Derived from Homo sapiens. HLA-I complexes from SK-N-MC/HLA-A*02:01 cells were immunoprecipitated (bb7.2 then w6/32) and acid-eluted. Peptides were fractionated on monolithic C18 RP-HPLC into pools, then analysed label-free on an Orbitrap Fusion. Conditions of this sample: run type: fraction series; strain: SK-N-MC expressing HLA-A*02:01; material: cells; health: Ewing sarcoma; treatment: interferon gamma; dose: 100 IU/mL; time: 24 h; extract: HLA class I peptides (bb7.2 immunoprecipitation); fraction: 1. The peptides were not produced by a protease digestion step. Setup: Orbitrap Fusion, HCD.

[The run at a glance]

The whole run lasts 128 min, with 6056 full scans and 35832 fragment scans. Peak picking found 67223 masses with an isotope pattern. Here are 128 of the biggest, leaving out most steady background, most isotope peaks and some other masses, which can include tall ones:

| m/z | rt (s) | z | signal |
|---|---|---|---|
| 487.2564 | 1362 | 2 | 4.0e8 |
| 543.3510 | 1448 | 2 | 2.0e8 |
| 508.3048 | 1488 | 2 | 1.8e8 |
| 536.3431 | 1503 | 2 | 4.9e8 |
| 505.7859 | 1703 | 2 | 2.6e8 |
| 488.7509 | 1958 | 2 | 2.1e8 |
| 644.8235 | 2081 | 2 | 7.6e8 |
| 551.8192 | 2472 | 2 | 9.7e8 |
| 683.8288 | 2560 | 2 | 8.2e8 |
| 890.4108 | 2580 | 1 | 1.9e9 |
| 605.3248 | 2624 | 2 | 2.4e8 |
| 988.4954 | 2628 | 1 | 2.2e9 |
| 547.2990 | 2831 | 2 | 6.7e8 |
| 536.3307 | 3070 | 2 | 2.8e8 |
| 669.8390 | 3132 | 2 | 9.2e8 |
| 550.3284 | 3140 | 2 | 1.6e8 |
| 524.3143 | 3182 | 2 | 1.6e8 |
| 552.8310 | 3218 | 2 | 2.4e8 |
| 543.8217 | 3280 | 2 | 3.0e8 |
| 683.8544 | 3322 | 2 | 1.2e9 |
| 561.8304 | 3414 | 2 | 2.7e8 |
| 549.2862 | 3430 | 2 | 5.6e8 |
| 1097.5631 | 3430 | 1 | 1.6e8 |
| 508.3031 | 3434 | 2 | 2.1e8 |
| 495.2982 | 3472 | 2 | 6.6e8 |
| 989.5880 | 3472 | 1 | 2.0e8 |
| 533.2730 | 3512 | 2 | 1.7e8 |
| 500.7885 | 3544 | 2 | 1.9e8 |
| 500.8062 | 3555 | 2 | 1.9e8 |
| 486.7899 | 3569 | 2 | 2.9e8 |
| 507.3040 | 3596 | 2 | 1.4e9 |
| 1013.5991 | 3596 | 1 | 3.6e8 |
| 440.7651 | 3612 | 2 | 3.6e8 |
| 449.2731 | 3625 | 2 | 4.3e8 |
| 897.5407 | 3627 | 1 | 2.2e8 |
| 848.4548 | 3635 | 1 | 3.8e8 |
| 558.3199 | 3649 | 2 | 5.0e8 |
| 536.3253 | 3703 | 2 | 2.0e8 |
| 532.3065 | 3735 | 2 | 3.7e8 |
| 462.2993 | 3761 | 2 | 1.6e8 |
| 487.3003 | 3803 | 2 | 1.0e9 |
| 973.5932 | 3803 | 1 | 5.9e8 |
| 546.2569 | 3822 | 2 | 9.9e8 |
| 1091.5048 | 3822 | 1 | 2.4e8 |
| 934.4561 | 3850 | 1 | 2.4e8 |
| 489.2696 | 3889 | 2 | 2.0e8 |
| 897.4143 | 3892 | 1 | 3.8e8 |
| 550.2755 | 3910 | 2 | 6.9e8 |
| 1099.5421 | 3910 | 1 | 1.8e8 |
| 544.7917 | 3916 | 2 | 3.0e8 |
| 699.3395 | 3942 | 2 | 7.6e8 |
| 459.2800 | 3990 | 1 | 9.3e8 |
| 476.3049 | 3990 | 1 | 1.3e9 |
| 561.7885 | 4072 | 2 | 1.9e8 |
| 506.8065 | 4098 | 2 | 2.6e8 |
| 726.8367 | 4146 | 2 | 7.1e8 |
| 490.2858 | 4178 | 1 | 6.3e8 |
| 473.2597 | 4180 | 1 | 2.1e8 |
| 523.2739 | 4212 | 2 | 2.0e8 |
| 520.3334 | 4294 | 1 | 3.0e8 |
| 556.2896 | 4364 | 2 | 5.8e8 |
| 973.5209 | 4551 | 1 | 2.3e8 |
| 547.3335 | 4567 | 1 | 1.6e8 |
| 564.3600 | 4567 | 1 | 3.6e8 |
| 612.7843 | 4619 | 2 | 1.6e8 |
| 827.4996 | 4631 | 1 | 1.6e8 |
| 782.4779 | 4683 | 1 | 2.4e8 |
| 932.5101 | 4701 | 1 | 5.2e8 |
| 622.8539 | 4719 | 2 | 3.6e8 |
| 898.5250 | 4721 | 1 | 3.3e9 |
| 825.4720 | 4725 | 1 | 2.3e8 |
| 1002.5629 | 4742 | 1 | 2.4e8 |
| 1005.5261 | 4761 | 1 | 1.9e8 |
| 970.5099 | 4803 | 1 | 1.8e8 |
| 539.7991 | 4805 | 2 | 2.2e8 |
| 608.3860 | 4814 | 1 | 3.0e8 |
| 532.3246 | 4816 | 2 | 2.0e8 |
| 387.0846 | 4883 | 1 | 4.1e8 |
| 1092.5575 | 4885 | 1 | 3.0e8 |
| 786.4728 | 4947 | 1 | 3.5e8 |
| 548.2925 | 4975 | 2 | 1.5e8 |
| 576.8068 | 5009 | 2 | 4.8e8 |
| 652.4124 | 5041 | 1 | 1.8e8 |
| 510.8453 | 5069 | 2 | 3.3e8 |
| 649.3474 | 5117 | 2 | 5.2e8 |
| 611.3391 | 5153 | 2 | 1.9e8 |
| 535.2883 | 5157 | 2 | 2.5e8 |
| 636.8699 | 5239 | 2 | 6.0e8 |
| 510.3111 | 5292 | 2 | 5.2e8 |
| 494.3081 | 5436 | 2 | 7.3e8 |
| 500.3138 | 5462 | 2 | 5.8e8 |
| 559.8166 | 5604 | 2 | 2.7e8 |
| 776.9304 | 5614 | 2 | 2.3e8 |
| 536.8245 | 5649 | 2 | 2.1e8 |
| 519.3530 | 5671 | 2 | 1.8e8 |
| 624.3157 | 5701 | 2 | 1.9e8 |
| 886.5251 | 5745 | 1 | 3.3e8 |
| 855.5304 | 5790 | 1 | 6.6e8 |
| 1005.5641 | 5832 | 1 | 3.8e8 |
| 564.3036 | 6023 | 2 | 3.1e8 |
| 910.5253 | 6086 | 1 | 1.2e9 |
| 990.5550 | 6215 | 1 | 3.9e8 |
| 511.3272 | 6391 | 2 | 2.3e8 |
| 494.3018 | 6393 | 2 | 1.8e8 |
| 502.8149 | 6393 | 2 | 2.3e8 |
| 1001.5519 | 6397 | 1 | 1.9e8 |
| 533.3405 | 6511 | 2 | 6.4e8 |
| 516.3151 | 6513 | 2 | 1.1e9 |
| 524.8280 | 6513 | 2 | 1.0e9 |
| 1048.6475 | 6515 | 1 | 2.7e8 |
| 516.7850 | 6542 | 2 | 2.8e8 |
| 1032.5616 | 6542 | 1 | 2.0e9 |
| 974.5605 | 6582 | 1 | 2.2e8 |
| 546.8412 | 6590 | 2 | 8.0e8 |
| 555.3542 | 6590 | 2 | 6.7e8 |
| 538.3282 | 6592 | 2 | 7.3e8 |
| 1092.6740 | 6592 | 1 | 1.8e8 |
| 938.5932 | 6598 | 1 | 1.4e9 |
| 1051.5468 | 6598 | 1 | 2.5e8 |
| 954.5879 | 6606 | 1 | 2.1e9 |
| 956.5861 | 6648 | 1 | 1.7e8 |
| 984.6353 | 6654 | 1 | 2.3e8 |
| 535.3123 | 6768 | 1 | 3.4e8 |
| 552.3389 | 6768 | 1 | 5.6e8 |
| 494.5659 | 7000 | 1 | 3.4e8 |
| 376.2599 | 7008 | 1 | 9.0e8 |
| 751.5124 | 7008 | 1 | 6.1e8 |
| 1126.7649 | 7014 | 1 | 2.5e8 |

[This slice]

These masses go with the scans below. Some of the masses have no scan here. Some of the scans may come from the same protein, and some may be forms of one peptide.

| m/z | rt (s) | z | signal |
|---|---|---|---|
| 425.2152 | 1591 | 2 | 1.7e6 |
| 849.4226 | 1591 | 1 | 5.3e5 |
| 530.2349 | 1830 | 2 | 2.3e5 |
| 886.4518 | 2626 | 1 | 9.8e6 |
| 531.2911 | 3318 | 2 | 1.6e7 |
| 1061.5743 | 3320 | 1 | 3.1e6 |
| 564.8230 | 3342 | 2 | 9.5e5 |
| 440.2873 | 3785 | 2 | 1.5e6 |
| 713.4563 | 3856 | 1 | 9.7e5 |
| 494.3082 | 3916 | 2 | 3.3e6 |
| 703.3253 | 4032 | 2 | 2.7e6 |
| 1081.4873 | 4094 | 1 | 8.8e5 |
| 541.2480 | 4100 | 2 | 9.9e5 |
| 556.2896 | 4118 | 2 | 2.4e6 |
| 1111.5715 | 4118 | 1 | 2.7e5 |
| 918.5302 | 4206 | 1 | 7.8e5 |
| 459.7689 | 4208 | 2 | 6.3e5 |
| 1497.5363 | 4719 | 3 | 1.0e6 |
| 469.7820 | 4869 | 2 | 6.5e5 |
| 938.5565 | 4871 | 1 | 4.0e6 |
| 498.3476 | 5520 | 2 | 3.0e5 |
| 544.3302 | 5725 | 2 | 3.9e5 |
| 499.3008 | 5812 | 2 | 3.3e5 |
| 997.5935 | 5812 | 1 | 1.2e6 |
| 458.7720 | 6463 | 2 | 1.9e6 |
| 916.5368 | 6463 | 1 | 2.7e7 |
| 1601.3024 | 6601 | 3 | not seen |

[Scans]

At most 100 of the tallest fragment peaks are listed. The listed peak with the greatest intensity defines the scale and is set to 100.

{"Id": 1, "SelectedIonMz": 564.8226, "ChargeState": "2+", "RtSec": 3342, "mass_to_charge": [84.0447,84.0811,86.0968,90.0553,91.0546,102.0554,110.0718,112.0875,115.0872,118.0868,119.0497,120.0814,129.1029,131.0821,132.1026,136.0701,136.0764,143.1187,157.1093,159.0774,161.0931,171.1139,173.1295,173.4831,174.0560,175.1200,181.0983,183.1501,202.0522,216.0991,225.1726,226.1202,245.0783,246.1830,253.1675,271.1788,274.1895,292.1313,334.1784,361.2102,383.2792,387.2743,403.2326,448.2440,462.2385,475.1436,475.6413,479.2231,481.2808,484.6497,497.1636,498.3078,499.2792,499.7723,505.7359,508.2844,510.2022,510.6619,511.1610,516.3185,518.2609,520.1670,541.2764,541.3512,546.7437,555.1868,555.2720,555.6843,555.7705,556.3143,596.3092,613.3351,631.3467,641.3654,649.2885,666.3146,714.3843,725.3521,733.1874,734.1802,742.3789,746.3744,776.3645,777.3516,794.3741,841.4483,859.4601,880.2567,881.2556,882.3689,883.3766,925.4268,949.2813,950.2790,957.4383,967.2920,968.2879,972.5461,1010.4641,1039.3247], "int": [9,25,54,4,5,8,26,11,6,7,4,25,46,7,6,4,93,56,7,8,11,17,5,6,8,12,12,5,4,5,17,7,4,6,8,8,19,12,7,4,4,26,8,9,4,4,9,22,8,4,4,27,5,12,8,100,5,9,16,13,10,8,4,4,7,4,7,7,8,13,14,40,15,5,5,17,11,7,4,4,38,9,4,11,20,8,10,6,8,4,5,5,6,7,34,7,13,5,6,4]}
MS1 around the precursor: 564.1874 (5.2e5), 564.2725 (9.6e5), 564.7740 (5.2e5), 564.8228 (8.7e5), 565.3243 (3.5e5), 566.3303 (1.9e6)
Assigned peaks:
| m/z | ion |
|---|---|
| 84.0447 | immonium E-H2O |
| 86.0968 | immonium L/I |
| 102.0554 | immonium E |
| 112.0875 | immonium R-NH3 |
| 132.1026 | y1 |
| 253.1675 | b2-NH3 |
| 271.1788 | y2-NH3 |
| 383.2792 | b3 |
| 387.2743 | y3 |
| 481.2808 | b4-NH3 |
| 498.3078 | b4 |
| 499.2792 | b8++ |
| 516.3185 | y4 |
| 556.3143 | prec-NH3++ |
| 596.3092 | b5-NH3 |
| 613.3351 | b5 |
| 631.3467 | y5 |
| 714.3843 | a6 |
| 725.3521 | b6-NH3 |
| 742.3789 | b6 |
| 746.3744 | y6 |
| 841.4483 | b7 |
| 859.4601 | y7 |
| 972.5461 | y8 |
What it could be:
- RLIDDEVRI (confidence 99%)

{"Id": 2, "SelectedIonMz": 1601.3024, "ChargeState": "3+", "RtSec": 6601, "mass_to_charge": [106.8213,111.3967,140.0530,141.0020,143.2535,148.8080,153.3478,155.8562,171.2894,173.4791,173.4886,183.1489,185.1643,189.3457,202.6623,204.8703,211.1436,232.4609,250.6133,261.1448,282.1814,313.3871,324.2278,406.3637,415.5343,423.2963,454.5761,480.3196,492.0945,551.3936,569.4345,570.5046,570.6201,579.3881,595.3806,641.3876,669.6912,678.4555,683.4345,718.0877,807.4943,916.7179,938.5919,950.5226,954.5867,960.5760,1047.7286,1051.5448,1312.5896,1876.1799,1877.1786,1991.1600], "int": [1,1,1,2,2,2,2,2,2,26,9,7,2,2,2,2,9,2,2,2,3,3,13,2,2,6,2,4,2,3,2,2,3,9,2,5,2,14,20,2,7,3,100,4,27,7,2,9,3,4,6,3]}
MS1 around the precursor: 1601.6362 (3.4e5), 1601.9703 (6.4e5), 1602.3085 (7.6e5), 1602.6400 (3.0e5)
Assigned peaks: none made
What it could be: unassigned

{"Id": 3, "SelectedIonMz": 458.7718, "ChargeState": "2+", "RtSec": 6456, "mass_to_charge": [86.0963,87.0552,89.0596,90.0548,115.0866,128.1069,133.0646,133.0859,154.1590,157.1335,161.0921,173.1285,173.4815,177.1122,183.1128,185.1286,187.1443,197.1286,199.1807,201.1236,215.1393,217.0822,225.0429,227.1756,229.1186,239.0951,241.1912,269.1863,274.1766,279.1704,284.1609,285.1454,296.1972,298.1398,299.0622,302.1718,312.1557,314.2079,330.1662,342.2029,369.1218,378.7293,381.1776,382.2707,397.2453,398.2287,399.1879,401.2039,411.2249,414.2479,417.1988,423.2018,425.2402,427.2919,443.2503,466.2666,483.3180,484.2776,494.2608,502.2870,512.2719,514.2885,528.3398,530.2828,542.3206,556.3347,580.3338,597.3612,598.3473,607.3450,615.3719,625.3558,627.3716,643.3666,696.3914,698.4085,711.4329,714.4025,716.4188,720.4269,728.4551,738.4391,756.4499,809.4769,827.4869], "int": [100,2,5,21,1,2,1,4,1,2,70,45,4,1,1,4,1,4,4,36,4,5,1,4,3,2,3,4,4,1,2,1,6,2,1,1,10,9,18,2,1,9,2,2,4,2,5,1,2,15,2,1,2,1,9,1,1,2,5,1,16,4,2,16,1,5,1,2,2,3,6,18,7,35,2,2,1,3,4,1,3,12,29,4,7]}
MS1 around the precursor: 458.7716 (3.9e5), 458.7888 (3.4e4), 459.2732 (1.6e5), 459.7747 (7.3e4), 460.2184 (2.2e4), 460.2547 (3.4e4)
Assigned peaks:
| m/z | ion |
|---|---|
| 86.0963 | immonium L/I |
| 90.0548 | y1 |
| 157.1335 | internal IA-CO |
| 161.0921 | y2 |
| 173.1285 | a2 |
| 183.1128 | b2-H2O |
| 185.1286 | internal IA |
| 187.1443 | internal LT-CO |
| 197.1286 | internal LT-H2O |
| 199.1807 | internal LL-CO |
| 201.1236 | b2 |
| 215.1393 | internal LT |
| 217.0822 | internal TD |
| 227.1756 | internal LL |
| 229.1186 | internal DI |
| 274.1766 | y3 |
| 296.1972 | b3-H2O |
| 312.1557 | internal LTD-H2O |
| 314.2079 | b3 |
| 330.1662 | internal LTD |
| 342.2029 | internal DII |
| 397.2453 | b4-H2O |
| 443.2503 | internal LLTD |
| 484.2776 | y5-H2O |
| 502.2870 | y5 |
| 512.2719 | b5-H2O |
| 530.2828 | b5 |
| 615.3719 | a6 |
| 625.3558 | b6-H2O |
| 643.3666 | b6 |
| 698.4085 | y7-H2O |
| 716.4188 | y7 |
| 728.4551 | a7 |
| 738.4391 | b7-H2O |
| 756.4499 | b7 |
| 809.4769 | b8-H2O |
| 827.4869 | b8 |
What it could be:
- SLLTDIIAA (confidence 99%)

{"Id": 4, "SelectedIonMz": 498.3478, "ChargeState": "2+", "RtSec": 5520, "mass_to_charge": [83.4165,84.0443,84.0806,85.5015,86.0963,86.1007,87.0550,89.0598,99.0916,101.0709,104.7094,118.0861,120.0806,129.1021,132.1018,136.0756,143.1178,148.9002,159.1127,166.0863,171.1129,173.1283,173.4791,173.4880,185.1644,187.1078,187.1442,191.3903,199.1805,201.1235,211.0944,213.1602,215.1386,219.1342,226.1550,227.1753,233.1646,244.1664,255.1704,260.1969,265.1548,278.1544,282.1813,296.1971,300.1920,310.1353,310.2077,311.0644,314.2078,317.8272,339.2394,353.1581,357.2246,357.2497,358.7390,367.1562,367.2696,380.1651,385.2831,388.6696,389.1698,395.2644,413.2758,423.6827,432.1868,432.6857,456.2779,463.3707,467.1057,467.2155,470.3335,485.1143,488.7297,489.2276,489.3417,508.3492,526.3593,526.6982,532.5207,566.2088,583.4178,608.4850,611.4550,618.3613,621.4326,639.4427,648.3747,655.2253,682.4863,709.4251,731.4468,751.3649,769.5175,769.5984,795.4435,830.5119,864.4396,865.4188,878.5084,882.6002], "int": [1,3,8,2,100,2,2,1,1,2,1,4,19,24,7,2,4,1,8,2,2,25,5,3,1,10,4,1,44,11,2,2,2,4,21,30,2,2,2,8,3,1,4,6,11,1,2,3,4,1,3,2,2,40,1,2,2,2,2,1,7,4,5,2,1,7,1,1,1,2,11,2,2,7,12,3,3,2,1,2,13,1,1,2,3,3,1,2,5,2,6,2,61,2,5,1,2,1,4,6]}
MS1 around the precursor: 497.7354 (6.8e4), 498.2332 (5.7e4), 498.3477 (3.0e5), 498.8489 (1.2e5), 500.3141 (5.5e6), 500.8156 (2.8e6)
Assigned peaks:
| m/z | ion |
|---|---|
| 84.0806 | immonium K-NH3 |
| 86.0963 | immonium L/I |
| 132.1018 | y1 |
| 159.1127 | internal SV-CO |
| 173.1283 | internal LS-CO |
| 185.1644 | internal VL-CO |
| 187.1078 | internal SV |
| 199.1805 | a2 |
| 201.1235 | internal LS |
| 213.1602 | internal VL |
| 226.1550 | internal PK |
| 227.1753 | b2 |
| 260.1969 | y2 |
| 282.1813 | internal LSV-H2O |
| 296.1971 | b3-H2O |
| 300.1920 | internal LSV |
| 314.2078 | b3 |
| 339.2394 | y3-H2O |
| 357.2497 | y3 |
| 385.2831 | a4 |
| 395.2644 | b4-H2O |
| 413.2758 | b4 |
| 470.3335 | y4 |
| 489.3417 | prec-H2O++ |
| 508.3492 | b5-H2O |
| 526.3593 | b5 |
| 583.4178 | y5 |
| 621.4326 | b6-H2O |
| 639.4427 | b6 |
| 682.4863 | y6 |
| 769.5175 | y7 |
| 882.6002 | y8 |
What it could be:
- LLSVLLPKL (confidence 99%)

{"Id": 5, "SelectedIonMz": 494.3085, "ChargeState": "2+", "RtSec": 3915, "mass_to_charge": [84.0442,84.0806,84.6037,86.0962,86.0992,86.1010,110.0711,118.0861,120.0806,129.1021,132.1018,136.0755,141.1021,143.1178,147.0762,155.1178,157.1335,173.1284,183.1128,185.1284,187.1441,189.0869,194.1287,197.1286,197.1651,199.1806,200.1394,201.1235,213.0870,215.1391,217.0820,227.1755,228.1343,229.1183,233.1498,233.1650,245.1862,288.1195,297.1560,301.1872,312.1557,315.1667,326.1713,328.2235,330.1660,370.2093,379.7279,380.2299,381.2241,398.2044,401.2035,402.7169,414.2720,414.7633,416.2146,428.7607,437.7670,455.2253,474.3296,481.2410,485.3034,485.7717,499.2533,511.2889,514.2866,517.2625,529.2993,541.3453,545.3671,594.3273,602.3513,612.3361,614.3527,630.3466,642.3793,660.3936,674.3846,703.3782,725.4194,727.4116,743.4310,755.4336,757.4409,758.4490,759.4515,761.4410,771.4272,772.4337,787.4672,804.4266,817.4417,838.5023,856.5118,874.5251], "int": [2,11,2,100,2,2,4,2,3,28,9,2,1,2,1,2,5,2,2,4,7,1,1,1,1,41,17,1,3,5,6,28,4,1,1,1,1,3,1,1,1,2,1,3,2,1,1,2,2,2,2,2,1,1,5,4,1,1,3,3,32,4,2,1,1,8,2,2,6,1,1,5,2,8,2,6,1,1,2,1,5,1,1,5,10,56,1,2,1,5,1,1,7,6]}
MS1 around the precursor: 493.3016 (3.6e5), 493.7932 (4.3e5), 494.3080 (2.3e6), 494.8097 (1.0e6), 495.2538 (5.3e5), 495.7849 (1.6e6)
Assigned peaks:
| m/z | ion |
|---|---|
| 84.0806 | immonium K-NH3 |
| 86.0962 | immonium L/I |
| 132.1018 | y1 |
| 187.1441 | internal LT-CO |
| 189.0869 | internal TD-CO |
| 197.1286 | internal LT-H2O |
| 199.1806 | a2 |
| 200.1394 | internal AK |
| 215.1391 | internal LT |
| 217.0820 | internal TD |
| 227.1755 | b2 |
| 245.1862 | y2 |
| 288.1195 | internal TDA |
| 301.1872 | internal AKT |
| 312.1557 | internal LTD-H2O |
| 315.1667 | internal DAK |
| 328.2235 | b3 |
| 330.1660 | internal LTD |
| 381.2241 | y7++ |
| 401.2035 | internal LTDA |
| 414.2720 | internal AKTL |
| 416.2146 | internal TDAK |
| 428.7607 | b8++ |
| 437.7670 | y8++ |
| 474.3296 | y4 |
| 485.3034 | prec-H2O++ |
| 514.2866 | b5 |
| 545.3671 | y5 |
| 642.3793 | b6 |
| 660.3936 | y6 |
| 725.4194 | b7-H2O |
| 743.4310 | b7 |
| 761.4410 | y7 |
| 838.5023 | b8-H2O |
| 856.5118 | b8 |
| 874.5251 | y8 |
What it could be:
- ILTDAKTLL (confidence 99%)

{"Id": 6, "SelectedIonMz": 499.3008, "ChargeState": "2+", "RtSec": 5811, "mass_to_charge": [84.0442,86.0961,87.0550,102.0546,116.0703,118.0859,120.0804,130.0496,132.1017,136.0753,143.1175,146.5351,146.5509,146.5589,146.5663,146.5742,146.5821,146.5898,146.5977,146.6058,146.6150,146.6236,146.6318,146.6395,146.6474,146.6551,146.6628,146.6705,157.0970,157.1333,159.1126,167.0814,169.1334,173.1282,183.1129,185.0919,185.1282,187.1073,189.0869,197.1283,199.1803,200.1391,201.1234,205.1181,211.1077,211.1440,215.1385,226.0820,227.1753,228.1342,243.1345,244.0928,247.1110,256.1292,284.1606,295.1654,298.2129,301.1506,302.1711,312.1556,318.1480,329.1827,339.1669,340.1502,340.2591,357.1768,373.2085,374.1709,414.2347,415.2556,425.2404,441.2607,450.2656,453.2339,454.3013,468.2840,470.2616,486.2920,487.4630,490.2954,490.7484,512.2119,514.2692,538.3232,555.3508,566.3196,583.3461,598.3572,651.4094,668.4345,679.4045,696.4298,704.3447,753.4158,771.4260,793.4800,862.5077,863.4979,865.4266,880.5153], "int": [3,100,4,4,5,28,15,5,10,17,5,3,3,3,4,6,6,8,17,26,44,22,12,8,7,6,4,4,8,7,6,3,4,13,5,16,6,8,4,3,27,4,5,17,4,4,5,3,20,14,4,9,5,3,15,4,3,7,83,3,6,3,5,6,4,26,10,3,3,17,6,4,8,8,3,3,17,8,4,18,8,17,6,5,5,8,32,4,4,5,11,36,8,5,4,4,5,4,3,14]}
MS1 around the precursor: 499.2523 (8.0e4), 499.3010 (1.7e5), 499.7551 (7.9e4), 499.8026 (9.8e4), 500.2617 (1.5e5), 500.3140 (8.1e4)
Assigned peaks:
| m/z | ion |
|---|---|
| 84.0442 | immonium E-H2O |
| 86.0961 | immonium L/I |
| 87.0550 | immonium N |
| 102.0546 | immonium E |
| 118.0859 | y1 |
| 157.0970 | internal PS-CO |
| 167.0814 | internal PS-H2O |
| 185.0919 | internal PS |
| 187.1073 | y2-H2O |
| 199.1803 | a2 |
| 200.1391 | internal LN-CO |
| 205.1181 | y2 |
| 211.1440 | internal LP |
| 215.1385 | internal EL-CO |
| 226.0820 | internal NE-H2O |
| 227.1753 | b2 |
| 228.1342 | internal LN |
| 243.1345 | internal EL |
| 244.0928 | internal NE |
| 284.1606 | y3-H2O |
| 302.1711 | y3 |
| 339.1669 | internal LNE-H2O |
| 340.2591 | b3 |
| 357.1768 | internal LNE |
| 415.2556 | y4 |
| 454.3013 | b4 |
| 470.2616 | internal LLNE |
| 490.2954 | prec-H2O++ |
| 555.3508 | a5 |
| 566.3196 | b5-NH3 |
| 583.3461 | b5 |
| 668.4345 | a6 |
| 679.4045 | b6-NH3 |
| 696.4298 | b6 |
| 753.4158 | y7-H2O |
| 771.4260 | y7 |
| 793.4800 | b7 |
| 862.5077 | b8-H2O |
| 880.5153 | b8 |
What it could be:
- LLLNELPSV (confidence 99%)

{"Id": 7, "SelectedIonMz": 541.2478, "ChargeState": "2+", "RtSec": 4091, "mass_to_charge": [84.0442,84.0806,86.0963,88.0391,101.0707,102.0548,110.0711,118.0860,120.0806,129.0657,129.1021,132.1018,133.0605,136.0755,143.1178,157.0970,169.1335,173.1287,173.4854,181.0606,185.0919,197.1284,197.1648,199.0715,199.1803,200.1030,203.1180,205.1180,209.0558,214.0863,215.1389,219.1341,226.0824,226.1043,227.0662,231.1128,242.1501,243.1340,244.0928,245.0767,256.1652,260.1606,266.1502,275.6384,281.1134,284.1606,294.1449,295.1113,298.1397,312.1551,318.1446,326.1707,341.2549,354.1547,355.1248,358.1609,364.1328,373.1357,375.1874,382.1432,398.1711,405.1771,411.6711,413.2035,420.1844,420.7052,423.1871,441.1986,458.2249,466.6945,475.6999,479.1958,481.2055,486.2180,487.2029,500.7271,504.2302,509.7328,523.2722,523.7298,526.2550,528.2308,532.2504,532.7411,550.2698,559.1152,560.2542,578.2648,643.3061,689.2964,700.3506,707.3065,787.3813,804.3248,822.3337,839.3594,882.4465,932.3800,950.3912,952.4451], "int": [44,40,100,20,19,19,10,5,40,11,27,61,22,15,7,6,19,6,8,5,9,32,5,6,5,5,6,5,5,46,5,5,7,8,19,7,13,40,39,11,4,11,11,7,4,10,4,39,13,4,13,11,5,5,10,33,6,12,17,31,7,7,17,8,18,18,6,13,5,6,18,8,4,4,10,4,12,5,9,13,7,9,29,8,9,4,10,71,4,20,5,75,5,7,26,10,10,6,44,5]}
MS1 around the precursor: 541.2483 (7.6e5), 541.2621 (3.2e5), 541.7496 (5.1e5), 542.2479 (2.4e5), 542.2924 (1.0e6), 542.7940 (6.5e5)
Assigned peaks:
| m/z | ion |
|---|---|
| 84.0442 | immonium E-H2O |
| 86.0963 | immonium L/I |
| 88.0391 | immonium D |
| 101.0707 | immonium Q |
| 102.0548 | immonium E |
| 120.0806 | immonium F |
| 132.1018 | y1 |
| 157.0970 | internal SP-CO |
| 169.1335 | internal PV-CO |
| 185.0919 | internal SP |
| 197.1284 | internal PV |
| 227.0662 | internal ED-H2O |
| 231.1128 | b2-CH4SO |
| 242.1501 | y2-H2O |
| 243.1340 | y2-NH3 |
| 244.0928 | internal DQ |
| 245.0767 | internal ED |
| 260.1606 | y2 |
| 266.1502 | internal SPV-H2O |
| 284.1606 | internal SPV |
| 295.1113 | b2 |
| 318.1446 | b3-CH4SO |
| 326.1707 | internal PVE |
| 355.1248 | internal EDQ-H2O |
| 358.1609 | y3-NH3 |
| 364.1328 | b3-H2O |
| 373.1357 | internal EDQ |
| 375.1874 | y3 |
| 382.1432 | b3 |
| 413.2035 | internal SPVE |
| 441.1986 | internal PVED |
| 479.1958 | b4 |
| 486.2180 | y4-H2O |
| 487.2029 | y4-NH3 |
| 504.2302 | y4 |
| 550.2698 | a5 |
| 560.2542 | b5-H2O |
| 578.2648 | b5 |
| 643.3061 | b6-CH4SO |
| 689.2964 | b6-H2O |
| 700.3506 | y6 |
| 707.3065 | b6 |
| 787.3813 | y7 |
| 804.3248 | b7-H2O |
| 822.3337 | b7 |
| 932.3800 | b8-H2O |
| 950.3912 | b8 |
What it could be:
- FM(ox)SPVEDQL (confidence 99%)

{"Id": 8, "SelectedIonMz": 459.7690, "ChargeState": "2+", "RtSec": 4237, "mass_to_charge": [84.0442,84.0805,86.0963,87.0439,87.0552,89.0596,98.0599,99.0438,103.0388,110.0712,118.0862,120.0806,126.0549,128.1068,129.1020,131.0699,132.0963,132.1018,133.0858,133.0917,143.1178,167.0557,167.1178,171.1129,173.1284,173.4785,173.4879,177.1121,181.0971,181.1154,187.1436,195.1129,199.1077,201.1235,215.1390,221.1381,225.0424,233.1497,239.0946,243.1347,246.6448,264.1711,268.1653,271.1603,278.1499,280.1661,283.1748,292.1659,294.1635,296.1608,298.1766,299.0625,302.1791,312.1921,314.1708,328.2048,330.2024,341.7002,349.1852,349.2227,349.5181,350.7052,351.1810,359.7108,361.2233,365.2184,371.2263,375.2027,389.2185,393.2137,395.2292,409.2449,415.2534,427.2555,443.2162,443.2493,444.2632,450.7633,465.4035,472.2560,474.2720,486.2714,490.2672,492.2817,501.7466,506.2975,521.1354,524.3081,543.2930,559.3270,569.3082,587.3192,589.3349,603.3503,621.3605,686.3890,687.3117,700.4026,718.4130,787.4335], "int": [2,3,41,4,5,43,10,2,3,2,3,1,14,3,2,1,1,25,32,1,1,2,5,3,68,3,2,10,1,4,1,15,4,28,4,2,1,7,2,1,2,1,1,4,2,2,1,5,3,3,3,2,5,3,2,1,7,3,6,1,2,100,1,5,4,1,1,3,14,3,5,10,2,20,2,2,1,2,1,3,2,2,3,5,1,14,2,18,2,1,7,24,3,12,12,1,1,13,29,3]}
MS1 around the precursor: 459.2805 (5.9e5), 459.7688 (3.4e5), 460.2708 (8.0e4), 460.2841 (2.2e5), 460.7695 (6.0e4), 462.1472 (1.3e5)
Assigned peaks:
| m/z | ion |
|---|---|
| 86.0963 | immonium L/I |
| 132.1018 | y1 |
| 167.1178 | internal PP-CO |
| 171.1129 | internal PT-CO |
| 173.1284 | a2 |
| 181.0971 | internal PT-H2O |
| 195.1129 | internal PP |
| 199.1077 | internal PT |
| 201.1235 | b2 |
| 215.1390 | y2-H2O |
| 233.1497 | y2 |
| 278.1499 | internal PPT-H2O |
| 280.1661 | b3-H2O |
| 292.1659 | internal PPP |
| 296.1608 | internal PPT |
| 298.1766 | b3 |
| 312.1921 | y3-H2O |
| 330.2024 | y3 |
| 389.2185 | internal PPPP |
| 393.2137 | internal PPPT |
| 395.2292 | b4 |
| 409.2449 | y4-H2O |
| 427.2555 | y4 |
| 450.7633 | prec-H2O++ |
| 474.2720 | b5-H2O |
| 486.2714 | internal PPPPP |
| 490.2672 | internal PPPPT |
| 492.2817 | b5 |
| 506.2975 | y5-H2O |
| 524.3081 | y5 |
| 587.3192 | internal PPPPPT |
| 589.3349 | b6 |
| 603.3503 | y6-H2O |
| 621.3605 | y6 |
| 686.3890 | b7 |
| 700.4026 | y7-H2O |
| 718.4130 | y7 |
| 787.4335 | b8 |
What it could be:
- SLPPPPPTL (confidence 99%)

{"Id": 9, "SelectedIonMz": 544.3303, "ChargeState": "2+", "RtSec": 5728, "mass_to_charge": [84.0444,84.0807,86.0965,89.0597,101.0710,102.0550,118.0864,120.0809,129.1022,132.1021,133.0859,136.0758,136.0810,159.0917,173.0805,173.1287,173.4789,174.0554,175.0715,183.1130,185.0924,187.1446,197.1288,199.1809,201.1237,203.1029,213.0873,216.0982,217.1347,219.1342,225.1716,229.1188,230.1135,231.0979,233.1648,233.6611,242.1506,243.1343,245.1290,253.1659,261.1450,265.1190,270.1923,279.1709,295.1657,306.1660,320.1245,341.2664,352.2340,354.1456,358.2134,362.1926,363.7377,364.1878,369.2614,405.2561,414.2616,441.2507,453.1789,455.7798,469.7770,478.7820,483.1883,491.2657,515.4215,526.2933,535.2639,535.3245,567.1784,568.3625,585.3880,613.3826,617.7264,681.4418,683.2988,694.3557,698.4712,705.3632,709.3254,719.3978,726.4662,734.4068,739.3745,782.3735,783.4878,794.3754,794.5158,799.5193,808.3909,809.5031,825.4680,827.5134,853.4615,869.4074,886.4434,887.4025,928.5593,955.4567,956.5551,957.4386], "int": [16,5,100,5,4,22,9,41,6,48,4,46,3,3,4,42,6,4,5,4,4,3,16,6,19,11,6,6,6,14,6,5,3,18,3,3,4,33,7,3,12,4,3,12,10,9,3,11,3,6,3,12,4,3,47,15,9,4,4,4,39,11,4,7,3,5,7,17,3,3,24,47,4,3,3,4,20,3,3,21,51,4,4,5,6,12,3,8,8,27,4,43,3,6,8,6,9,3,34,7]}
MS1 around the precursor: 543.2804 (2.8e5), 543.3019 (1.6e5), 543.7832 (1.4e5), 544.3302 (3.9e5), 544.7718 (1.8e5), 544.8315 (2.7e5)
Assigned peaks:
| m/z | ion |
|---|---|
| 84.0444 | immonium E-H2O |
| 86.0965 | immonium L/I |
| 102.0550 | immonium E |
| 120.0809 | immonium F |
| 132.1021 | y1 |
| 197.1288 | internal VP |
| 203.1029 | internal TE-CO |
| 213.0873 | internal TE-H2O |
| 217.1347 | internal PF-CO |
| 231.0979 | internal TE |
| 233.6611 | b4++ |
| 243.1343 | y2-H2O |
| 245.1290 | internal PF |
| 253.1659 | b2-NH3 |
| 261.1450 | y2 |
| 270.1923 | b2 |
| 341.2664 | a3 |
| 352.2340 | b3-NH3 |
| 358.2134 | internal PFL |
| 362.1926 | y3 |
| 363.7377 | b6++ |
| 369.2614 | b3 |
| 405.2561 | b7-H2O++ |
| 414.2616 | b7++ |
| 469.7770 | b8-H2O++ |
| 478.7820 | b8++ |
| 535.3245 | prec-H2O++ |
| 585.3880 | a5 |
| 613.3826 | b5 |
| 698.4712 | a6 |
| 719.3978 | y6 |
| 726.4662 | b6 |
| 799.5193 | a7 |
| 809.5031 | b7-H2O |
| 827.5134 | b7 |
| 928.5593 | a8 |
| 956.5551 | b8 |
What it could be:
- RLVPFLTEL (confidence 99%)

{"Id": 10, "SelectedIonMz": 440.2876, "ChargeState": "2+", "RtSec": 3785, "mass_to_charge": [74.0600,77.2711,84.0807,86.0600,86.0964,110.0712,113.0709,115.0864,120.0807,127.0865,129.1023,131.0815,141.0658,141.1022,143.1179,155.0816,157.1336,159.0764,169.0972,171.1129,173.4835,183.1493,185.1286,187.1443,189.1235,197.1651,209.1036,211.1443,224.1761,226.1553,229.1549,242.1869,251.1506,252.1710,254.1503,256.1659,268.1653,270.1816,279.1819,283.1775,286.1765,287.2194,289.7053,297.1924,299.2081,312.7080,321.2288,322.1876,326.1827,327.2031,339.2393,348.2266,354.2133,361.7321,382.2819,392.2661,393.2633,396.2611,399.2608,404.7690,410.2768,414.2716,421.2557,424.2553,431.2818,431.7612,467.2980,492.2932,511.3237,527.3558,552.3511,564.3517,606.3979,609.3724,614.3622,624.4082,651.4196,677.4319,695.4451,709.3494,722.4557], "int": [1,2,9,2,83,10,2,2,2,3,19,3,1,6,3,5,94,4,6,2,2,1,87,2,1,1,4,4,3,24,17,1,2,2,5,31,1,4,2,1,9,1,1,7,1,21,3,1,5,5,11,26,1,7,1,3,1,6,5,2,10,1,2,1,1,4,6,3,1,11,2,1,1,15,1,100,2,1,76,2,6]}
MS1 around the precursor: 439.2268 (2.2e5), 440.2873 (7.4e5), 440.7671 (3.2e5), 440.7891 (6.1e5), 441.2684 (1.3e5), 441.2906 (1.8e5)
Assigned peaks:
| m/z | ion |
|---|---|
| 84.0807 | immonium K-NH3 |
| 86.0964 | immonium L/I |
| 127.0865 | internal GP-CO |
| 141.1022 | internal AP-CO |
| 143.1179 | internal IG-CO |
| 155.0816 | internal GP |
| 157.1336 | a2 |
| 169.0972 | internal AP |
| 171.1129 | internal IG |
| 185.1286 | b2 |
| 211.1443 | y2-H2O |
| 226.1553 | internal PK |
| 229.1549 | y2 |
| 242.1869 | internal KI |
| 256.1659 | b3 |
| 268.1653 | y3-H2O |
| 286.1765 | y3 |
| 297.1924 | internal APK |
| 299.2081 | internal KIG |
| 312.7080 | y6++ |
| 339.2393 | internal PKI |
| 348.2266 | y7++ |
| 396.2611 | internal PKIG |
| 399.2608 | y4 |
| 404.7690 | y8++ |
| 410.2768 | internal LAPK |
| 431.2818 | prec-H2O++ |
| 527.3558 | y5 |
| 624.4082 | y6 |
| 651.4196 | b7 |
| 695.4451 | y7 |
What it could be:
- ALAPKIGPL (confidence 99%)

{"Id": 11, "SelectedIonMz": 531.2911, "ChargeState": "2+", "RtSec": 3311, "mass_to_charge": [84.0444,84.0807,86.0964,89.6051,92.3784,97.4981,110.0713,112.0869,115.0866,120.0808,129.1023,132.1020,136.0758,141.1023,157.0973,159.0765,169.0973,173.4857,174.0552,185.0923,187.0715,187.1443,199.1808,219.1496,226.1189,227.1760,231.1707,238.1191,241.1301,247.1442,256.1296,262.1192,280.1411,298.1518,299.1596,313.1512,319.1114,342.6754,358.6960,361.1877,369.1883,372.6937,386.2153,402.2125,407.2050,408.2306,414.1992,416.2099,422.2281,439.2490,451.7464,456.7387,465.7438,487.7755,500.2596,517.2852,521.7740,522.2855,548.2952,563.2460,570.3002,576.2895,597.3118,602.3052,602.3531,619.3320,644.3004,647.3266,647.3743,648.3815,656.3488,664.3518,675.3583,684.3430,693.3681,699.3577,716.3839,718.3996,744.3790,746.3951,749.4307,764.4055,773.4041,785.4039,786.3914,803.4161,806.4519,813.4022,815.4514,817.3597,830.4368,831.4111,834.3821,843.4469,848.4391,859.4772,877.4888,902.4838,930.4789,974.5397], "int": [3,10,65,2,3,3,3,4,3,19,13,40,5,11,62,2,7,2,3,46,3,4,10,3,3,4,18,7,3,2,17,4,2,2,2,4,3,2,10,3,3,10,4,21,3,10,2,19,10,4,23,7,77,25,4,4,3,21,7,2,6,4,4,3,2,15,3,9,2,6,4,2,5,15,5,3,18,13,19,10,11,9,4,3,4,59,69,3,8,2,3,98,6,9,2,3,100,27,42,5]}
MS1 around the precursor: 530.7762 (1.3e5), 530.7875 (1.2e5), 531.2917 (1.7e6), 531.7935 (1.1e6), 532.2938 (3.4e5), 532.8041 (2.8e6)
Assigned peaks:
| m/z | ion |
|---|---|
| 86.0964 | immonium L/I |
| 112.0869 | immonium R-NH3 |
| 120.0808 | immonium F |
| 132.1020 | y1 |
| 141.1023 | internal PA-CO |
| 157.0973 | a2 |
| 159.0765 | internal GT |
| 169.0973 | internal PA |
| 185.0923 | b2 |
| 219.1496 | internal FV-CO |
| 226.1189 | internal PAG |
| 231.1707 | y2 |
| 238.1191 | b3-H2O |
| 247.1442 | internal FV |
| 256.1296 | b3 |
| 262.1192 | internal GGF |
| 313.1512 | b4 |
| 342.6754 | b8++ |
| 361.1877 | internal GGFV |
| 386.2153 | internal AGTR |
| 407.2050 | b9-H2O++ |
| 414.1992 | b5 |
| 416.2099 | b9++ |
| 439.2490 | y9++ |
| 456.7387 | b10-H2O++ |
| 465.7438 | b10++ |
| 487.7755 | y10++ |
| 522.2855 | prec-H2O++ |
| 570.3002 | b6 |
| 648.3815 | y6 |
| 656.3488 | a8 |
| 684.3430 | b8 |
| 749.4307 | y7 |
| 803.4161 | a9 |
| 806.4519 | y8 |
| 813.4022 | b9-H2O |
| 831.4111 | b9 |
| 859.4772 | y9-H2O |
| 877.4888 | y9 |
| 902.4838 | a10 |
| 930.4789 | b10 |
| 974.5397 | y10 |
What it could be:
- SPAGTRGGFVL (confidence 99%)

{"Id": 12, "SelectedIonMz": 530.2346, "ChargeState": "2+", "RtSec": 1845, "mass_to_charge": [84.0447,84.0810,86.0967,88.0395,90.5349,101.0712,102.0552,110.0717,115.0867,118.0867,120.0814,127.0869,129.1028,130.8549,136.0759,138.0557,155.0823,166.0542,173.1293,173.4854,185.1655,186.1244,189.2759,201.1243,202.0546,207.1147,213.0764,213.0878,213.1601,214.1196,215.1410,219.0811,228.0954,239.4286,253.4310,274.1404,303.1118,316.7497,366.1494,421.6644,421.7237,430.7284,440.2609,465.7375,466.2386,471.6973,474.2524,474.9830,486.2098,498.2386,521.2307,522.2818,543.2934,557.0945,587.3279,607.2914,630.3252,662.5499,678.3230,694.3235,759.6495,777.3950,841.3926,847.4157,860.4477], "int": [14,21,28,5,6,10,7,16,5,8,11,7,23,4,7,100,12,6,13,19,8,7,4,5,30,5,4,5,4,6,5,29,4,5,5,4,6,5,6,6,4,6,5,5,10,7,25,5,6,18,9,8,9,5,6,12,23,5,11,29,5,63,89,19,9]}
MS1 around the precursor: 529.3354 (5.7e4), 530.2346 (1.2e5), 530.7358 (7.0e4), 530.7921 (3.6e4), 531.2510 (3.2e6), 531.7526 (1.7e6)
Assigned peaks: none made
What it could be: unidentified

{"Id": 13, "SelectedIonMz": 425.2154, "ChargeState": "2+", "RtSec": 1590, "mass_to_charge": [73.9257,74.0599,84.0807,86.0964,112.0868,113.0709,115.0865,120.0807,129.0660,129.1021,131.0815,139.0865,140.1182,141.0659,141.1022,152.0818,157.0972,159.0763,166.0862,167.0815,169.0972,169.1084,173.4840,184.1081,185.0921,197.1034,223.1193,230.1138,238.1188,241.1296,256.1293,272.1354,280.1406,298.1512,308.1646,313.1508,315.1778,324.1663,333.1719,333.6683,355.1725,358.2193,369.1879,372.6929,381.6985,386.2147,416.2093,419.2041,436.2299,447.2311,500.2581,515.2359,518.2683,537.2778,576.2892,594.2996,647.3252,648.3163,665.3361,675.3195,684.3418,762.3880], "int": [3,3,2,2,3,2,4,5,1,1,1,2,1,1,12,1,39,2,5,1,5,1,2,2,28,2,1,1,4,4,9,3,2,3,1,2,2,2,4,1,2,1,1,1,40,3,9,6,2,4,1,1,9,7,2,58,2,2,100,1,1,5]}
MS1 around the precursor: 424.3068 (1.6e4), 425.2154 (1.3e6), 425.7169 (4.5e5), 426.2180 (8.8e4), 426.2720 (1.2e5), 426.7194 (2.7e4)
Compared with scan 11, this peptide measures about 212.15 Da lighter. The peaks in common include that scan's b2, b3, b4 and b8. Moved by the same mass, divided by the ion's charge: scan 11's y6 to 436.2299 (y4 here), y7 to 537.2778 (y5 here), y8 to 594.2996 (y6 here), y9 to 665.3361 (y7 here), y9++ to 333.1719 (y7++ here).
Assigned peaks:
| m/z | ion |
|---|---|
| 74.0599 | immonium T |
| 112.0868 | immonium R-NH3 |
| 120.0807 | immonium F |
| 129.0660 | internal AG |
| 131.0815 | internal GT-CO |
| 141.0659 | internal GT-H2O |
| 141.1022 | internal PA-CO |
| 157.0972 | a2 |
| 159.0763 | internal GT |
| 166.0862 | y1 |
| 167.0815 | b2-H2O |
| 169.0972 | internal PA |
| 185.0921 | b2 |
| 230.1138 | internal AGT |
| 238.1188 | b3-H2O |
| 256.1293 | b3 |
| 313.1508 | b4 |
| 315.1778 | internal GTR |
| 324.1663 | y7-H2O++ |
| 333.1719 | y7++ |
| 333.6683 | b8-H2O++ |
| 372.6929 | y8-H2O++ |
| 381.6985 | y8++ |
| 386.2147 | internal AGTR |
| 416.2093 | prec-H2O++ |
| 419.2041 | y4-NH3 |
| 436.2299 | y4 |
| 537.2778 | y5 |
| 576.2892 | y6-H2O |
| 594.2996 | y6 |
| 647.3252 | y7-H2O |
| 648.3163 | y7-NH3 |
| 665.3361 | y7 |
| 684.3418 | b8 |
| 762.3880 | y8 |
What it could be:
- SPAGTRGGF (confidence 99%)

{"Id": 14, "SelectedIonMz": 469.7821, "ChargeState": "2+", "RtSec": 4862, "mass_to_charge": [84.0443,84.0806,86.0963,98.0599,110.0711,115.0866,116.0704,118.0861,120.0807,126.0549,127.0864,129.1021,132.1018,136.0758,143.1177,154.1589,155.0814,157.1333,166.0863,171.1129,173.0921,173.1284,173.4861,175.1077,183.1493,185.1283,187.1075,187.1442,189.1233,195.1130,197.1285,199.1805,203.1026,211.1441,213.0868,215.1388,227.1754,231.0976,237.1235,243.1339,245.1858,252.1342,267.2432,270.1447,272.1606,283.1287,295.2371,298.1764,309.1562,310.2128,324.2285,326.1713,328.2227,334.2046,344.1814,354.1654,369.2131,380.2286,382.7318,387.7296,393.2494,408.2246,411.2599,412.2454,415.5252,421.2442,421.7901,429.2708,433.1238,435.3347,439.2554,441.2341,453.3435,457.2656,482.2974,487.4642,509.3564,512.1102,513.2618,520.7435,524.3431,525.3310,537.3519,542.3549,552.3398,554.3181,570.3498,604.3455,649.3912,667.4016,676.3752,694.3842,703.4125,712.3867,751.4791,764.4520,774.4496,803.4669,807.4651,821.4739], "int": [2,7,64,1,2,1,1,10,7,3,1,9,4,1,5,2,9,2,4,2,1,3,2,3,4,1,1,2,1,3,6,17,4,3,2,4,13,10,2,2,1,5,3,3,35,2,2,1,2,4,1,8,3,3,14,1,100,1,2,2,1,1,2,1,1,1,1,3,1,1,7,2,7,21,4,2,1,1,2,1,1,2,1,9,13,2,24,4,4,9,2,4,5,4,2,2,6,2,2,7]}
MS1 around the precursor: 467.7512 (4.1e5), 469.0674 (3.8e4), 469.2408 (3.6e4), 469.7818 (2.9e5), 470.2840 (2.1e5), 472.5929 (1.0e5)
Assigned peaks:
| m/z | ion |
|---|---|
| 84.0443 | immonium E-H2O |
| 86.0963 | immonium L/I |
| 118.0861 | y1 |
| 127.0864 | internal PG-CO |
| 155.0814 | internal PG |
| 175.1077 | y2 |
| 183.1493 | internal LP-CO |
| 187.1442 | internal LT-CO |
| 195.1130 | internal PP |
| 197.1285 | internal LT-H2O |
| 199.1805 | a2 |
| 203.1026 | internal TE-CO |
| 211.1441 | internal LP |
| 213.0868 | internal TE-H2O |
| 215.1388 | internal LT |
| 227.1754 | b2 |
| 231.0976 | internal TE |
| 243.1339 | internal EL |
| 252.1342 | internal PPG |
| 272.1606 | y3 |
| 310.2128 | b3-H2O |
| 326.1713 | internal LTE-H2O |
| 328.2227 | b3 |
| 344.1814 | internal LTE |
| 369.2131 | y4 |
| 429.2708 | a4 |
| 439.2554 | b4-H2O |
| 441.2341 | internal TELP |
| 457.2656 | b4 |
| 482.2974 | y5 |
| 542.3549 | a5 |
| 552.3398 | b5-H2O |
| 570.3498 | b5 |
| 649.3912 | b6-H2O |
| 667.4016 | b6 |
| 712.3867 | y7 |
| 764.4520 | b7 |
| 803.4669 | b8-H2O |
| 807.4651 | y8-H2O |
| 821.4739 | b8 |
What it could be:
- ILTELPPGV (confidence 99%)

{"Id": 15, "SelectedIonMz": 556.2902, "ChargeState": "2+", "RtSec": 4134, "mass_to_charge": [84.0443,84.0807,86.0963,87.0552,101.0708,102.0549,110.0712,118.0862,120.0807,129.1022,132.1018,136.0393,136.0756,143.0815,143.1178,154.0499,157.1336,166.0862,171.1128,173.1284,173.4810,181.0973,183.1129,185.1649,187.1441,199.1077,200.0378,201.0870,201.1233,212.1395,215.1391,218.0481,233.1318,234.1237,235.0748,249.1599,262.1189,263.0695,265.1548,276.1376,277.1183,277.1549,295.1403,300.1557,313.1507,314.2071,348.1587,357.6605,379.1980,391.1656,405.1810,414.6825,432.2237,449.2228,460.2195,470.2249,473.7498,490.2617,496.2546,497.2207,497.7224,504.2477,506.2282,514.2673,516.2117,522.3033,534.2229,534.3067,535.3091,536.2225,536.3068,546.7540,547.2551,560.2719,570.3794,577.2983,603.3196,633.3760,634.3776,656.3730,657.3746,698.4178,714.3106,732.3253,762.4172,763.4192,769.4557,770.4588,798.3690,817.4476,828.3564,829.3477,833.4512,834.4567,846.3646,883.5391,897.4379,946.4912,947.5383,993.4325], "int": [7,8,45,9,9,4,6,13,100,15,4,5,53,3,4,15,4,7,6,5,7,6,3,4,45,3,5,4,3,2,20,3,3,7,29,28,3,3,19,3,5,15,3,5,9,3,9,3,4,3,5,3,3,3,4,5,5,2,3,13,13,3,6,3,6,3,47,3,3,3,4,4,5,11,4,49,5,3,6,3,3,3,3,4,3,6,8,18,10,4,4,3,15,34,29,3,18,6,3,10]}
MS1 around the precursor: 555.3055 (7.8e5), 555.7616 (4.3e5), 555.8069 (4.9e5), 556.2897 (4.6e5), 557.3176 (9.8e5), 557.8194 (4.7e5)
Assigned peaks:
| m/z | ion |
|---|---|
| 84.0443 | immonium E-H2O |
| 84.0807 | immonium K-NH3 |
| 86.0963 | immonium L/I |
| 102.0549 | immonium E |
| 120.0807 | immonium F |
| 166.0862 | y1 |
| 187.1441 | a2 |
| 215.1391 | b2 |
| 277.1183 | y2-H2O |
| 314.2071 | b3 |
| 391.1656 | internal DM(ox)K |
| 449.2228 | y7++ |
| 473.7498 | b8++ |
| 504.2477 | internal DM(ox)KI |
| 536.3068 | y4 |
| 798.3690 | y6 |
| 817.4476 | b7 |
| 897.4379 | y7 |
| 946.4912 | b8 |
What it could be:
- TLVDM(ox)KIEF (confidence 99%)
Probable second peptide in the scan: SM(ox)IGEPTNFV (2+), giving y1 118.0862, b2 235.0748, y2 265.1548, b3 348.1587, y3 379.1980, b4 405.1810, b5 534.2229, y5 577.2983, b7 732.3253, b8 846.3646, b9 993.4325

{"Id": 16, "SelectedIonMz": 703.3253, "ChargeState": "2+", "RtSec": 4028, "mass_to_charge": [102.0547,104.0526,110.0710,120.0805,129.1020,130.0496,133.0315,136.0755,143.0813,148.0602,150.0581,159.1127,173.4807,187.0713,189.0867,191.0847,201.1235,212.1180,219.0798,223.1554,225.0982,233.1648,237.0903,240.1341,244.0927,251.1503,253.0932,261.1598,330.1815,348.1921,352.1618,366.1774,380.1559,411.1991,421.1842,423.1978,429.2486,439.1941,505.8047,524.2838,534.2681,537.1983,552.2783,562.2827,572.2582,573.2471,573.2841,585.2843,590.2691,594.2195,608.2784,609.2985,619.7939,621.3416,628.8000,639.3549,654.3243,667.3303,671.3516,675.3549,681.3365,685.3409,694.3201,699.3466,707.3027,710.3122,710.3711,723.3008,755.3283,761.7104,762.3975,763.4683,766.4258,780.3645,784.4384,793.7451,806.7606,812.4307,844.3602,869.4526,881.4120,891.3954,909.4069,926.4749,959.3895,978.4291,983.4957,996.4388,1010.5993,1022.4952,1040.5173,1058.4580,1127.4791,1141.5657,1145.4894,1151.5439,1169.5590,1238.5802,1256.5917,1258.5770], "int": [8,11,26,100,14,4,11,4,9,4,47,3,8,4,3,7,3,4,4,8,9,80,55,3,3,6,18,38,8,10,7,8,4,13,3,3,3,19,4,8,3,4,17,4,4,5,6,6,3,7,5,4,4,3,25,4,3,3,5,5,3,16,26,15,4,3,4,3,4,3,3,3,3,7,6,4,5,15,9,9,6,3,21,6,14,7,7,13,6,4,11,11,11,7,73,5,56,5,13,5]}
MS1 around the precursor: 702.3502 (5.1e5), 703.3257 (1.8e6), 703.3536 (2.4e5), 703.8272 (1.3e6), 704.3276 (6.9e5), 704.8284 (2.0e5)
Assigned peaks:
| m/z | ion |
|---|---|
| 102.0547 | immonium E |
| 104.0526 | immonium M |
| 110.0710 | immonium H |
| 120.0805 | immonium F |
| 150.0581 | y1 |
| 187.0713 | internal GE |
| 201.1235 | internal LS |
| 219.0798 | y2-H2O |
| 223.1554 | internal HL-CO |
| 225.0982 | internal DH-CO |
| 233.1648 | a2 |
| 237.0903 | y2 |
| 244.0927 | internal GGE |
| 251.1503 | internal HL |
| 253.0932 | internal DH |
| 261.1598 | b2 |
| 330.1815 | b3-H2O |
| 348.1921 | b3 |
| 352.1618 | internal VDH |
| 366.1774 | internal DHL |
| 423.1978 | internal DHLG |
| 429.2486 | b4-H2O |
| 439.1941 | internal SVDH |
| 537.1983 | y6 |
| 562.2827 | b5 |
| 573.2471 | y12++ |
| 585.2843 | b12++ |
| 594.2195 | y7 |
| 619.7939 | b13-H2O++ |
| 628.8000 | b13++ |
| 671.3516 | a6 |
| 681.3365 | b6-H2O |
| 694.3201 | prec-H2O++ |
| 699.3466 | b6 |
| 707.3027 | y8 |
| 784.4384 | a7 |
| 812.4307 | b7 |
| 844.3602 | y9 |
| 869.4526 | b8 |
| 926.4749 | b9 |
| 959.3895 | y10 |
| 983.4957 | b10 |
| 1040.5173 | b11 |
| 1058.4580 | y11 |
| 1127.4791 | y12-H2O |
| 1141.5657 | a12 |
| 1145.4894 | y12 |
| 1151.5439 | b12-H2O |
| 1169.5590 | b12 |
| 1238.5802 | b13-H2O |
| 1256.5917 | b13 |
| 1258.5770 | y13 |
What it could be:
- FLSVDHLGGGGESM (confidence 99%)

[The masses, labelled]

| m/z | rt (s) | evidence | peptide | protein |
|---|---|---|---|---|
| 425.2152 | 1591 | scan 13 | SPAGTRGGF | JPH1 |
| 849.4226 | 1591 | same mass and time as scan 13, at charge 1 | SPAGTRGGF | JPH1 |
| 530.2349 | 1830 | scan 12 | not assigned | - |
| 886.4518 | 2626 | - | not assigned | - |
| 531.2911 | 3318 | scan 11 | SPAGTRGGFVL | JPH1 |
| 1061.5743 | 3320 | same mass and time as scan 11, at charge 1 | SPAGTRGGFVL | JPH1 |
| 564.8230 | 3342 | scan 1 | RLIDDEVRI | AFG3L2 |
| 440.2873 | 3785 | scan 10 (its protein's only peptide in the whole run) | ALAPKIGPL | RPL12 (rests on one peptide) |
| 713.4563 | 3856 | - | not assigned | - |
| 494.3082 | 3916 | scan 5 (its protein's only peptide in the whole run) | ILTDAKTLL | SIKE1 (rests on one peptide) |
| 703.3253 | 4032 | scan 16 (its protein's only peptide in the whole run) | FLSVDHLGGGGESM | TNRC6A (rests on one peptide) |
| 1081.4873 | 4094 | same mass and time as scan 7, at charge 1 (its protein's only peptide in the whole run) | FM(ox)SPVEDQL | ZNF654 (rests on one peptide) |
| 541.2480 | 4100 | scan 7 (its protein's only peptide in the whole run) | FM(ox)SPVEDQL | ZNF654 (rests on one peptide) |
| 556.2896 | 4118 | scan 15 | TLVDM(ox)KIEF | PAICS |
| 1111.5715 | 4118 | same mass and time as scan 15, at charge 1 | TLVDM(ox)KIEF | PAICS |
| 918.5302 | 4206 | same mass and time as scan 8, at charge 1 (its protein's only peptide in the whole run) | SLPPPPPTL | CEP295 (rests on one peptide) |
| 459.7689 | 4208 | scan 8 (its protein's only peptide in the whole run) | SLPPPPPTL | CEP295 (rests on one peptide) |
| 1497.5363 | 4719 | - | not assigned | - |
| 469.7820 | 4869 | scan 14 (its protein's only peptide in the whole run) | ILTELPPGV | ZNF407 (rests on one peptide) |
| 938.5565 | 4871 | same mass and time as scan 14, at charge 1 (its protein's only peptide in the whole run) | ILTELPPGV | ZNF407 (rests on one peptide) |
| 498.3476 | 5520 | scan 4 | LLSVLLPKL | ORMDL2 |
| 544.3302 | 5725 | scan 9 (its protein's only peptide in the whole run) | RLVPFLTEL | PIEZO2 (rests on one peptide) |
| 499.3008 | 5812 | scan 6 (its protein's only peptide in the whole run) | LLLNELPSV | NAF1 (rests on one peptide) |
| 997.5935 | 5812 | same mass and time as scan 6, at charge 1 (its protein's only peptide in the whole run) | LLLNELPSV | NAF1 (rests on one peptide) |
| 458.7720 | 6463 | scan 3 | SLLTDIIAA | AFG3L2 |
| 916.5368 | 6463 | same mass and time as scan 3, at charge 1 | SLLTDIIAA | AFG3L2 |
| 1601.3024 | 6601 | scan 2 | not assigned | - |

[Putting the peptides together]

- Scans 1 and 3: 2 peptides of Mitochondrial inner membrane m-AAA protease component AFG3L2 (AFG3L2, Q9Y4W6). These scans cover residues 53-61 and 695-703 of its 797 residues.
- Scans 11 and 13: 2 peptides of Junctophilin-1 (JPH1, Q9HDC5). These scans cover residues 185-195 of its 661 residues.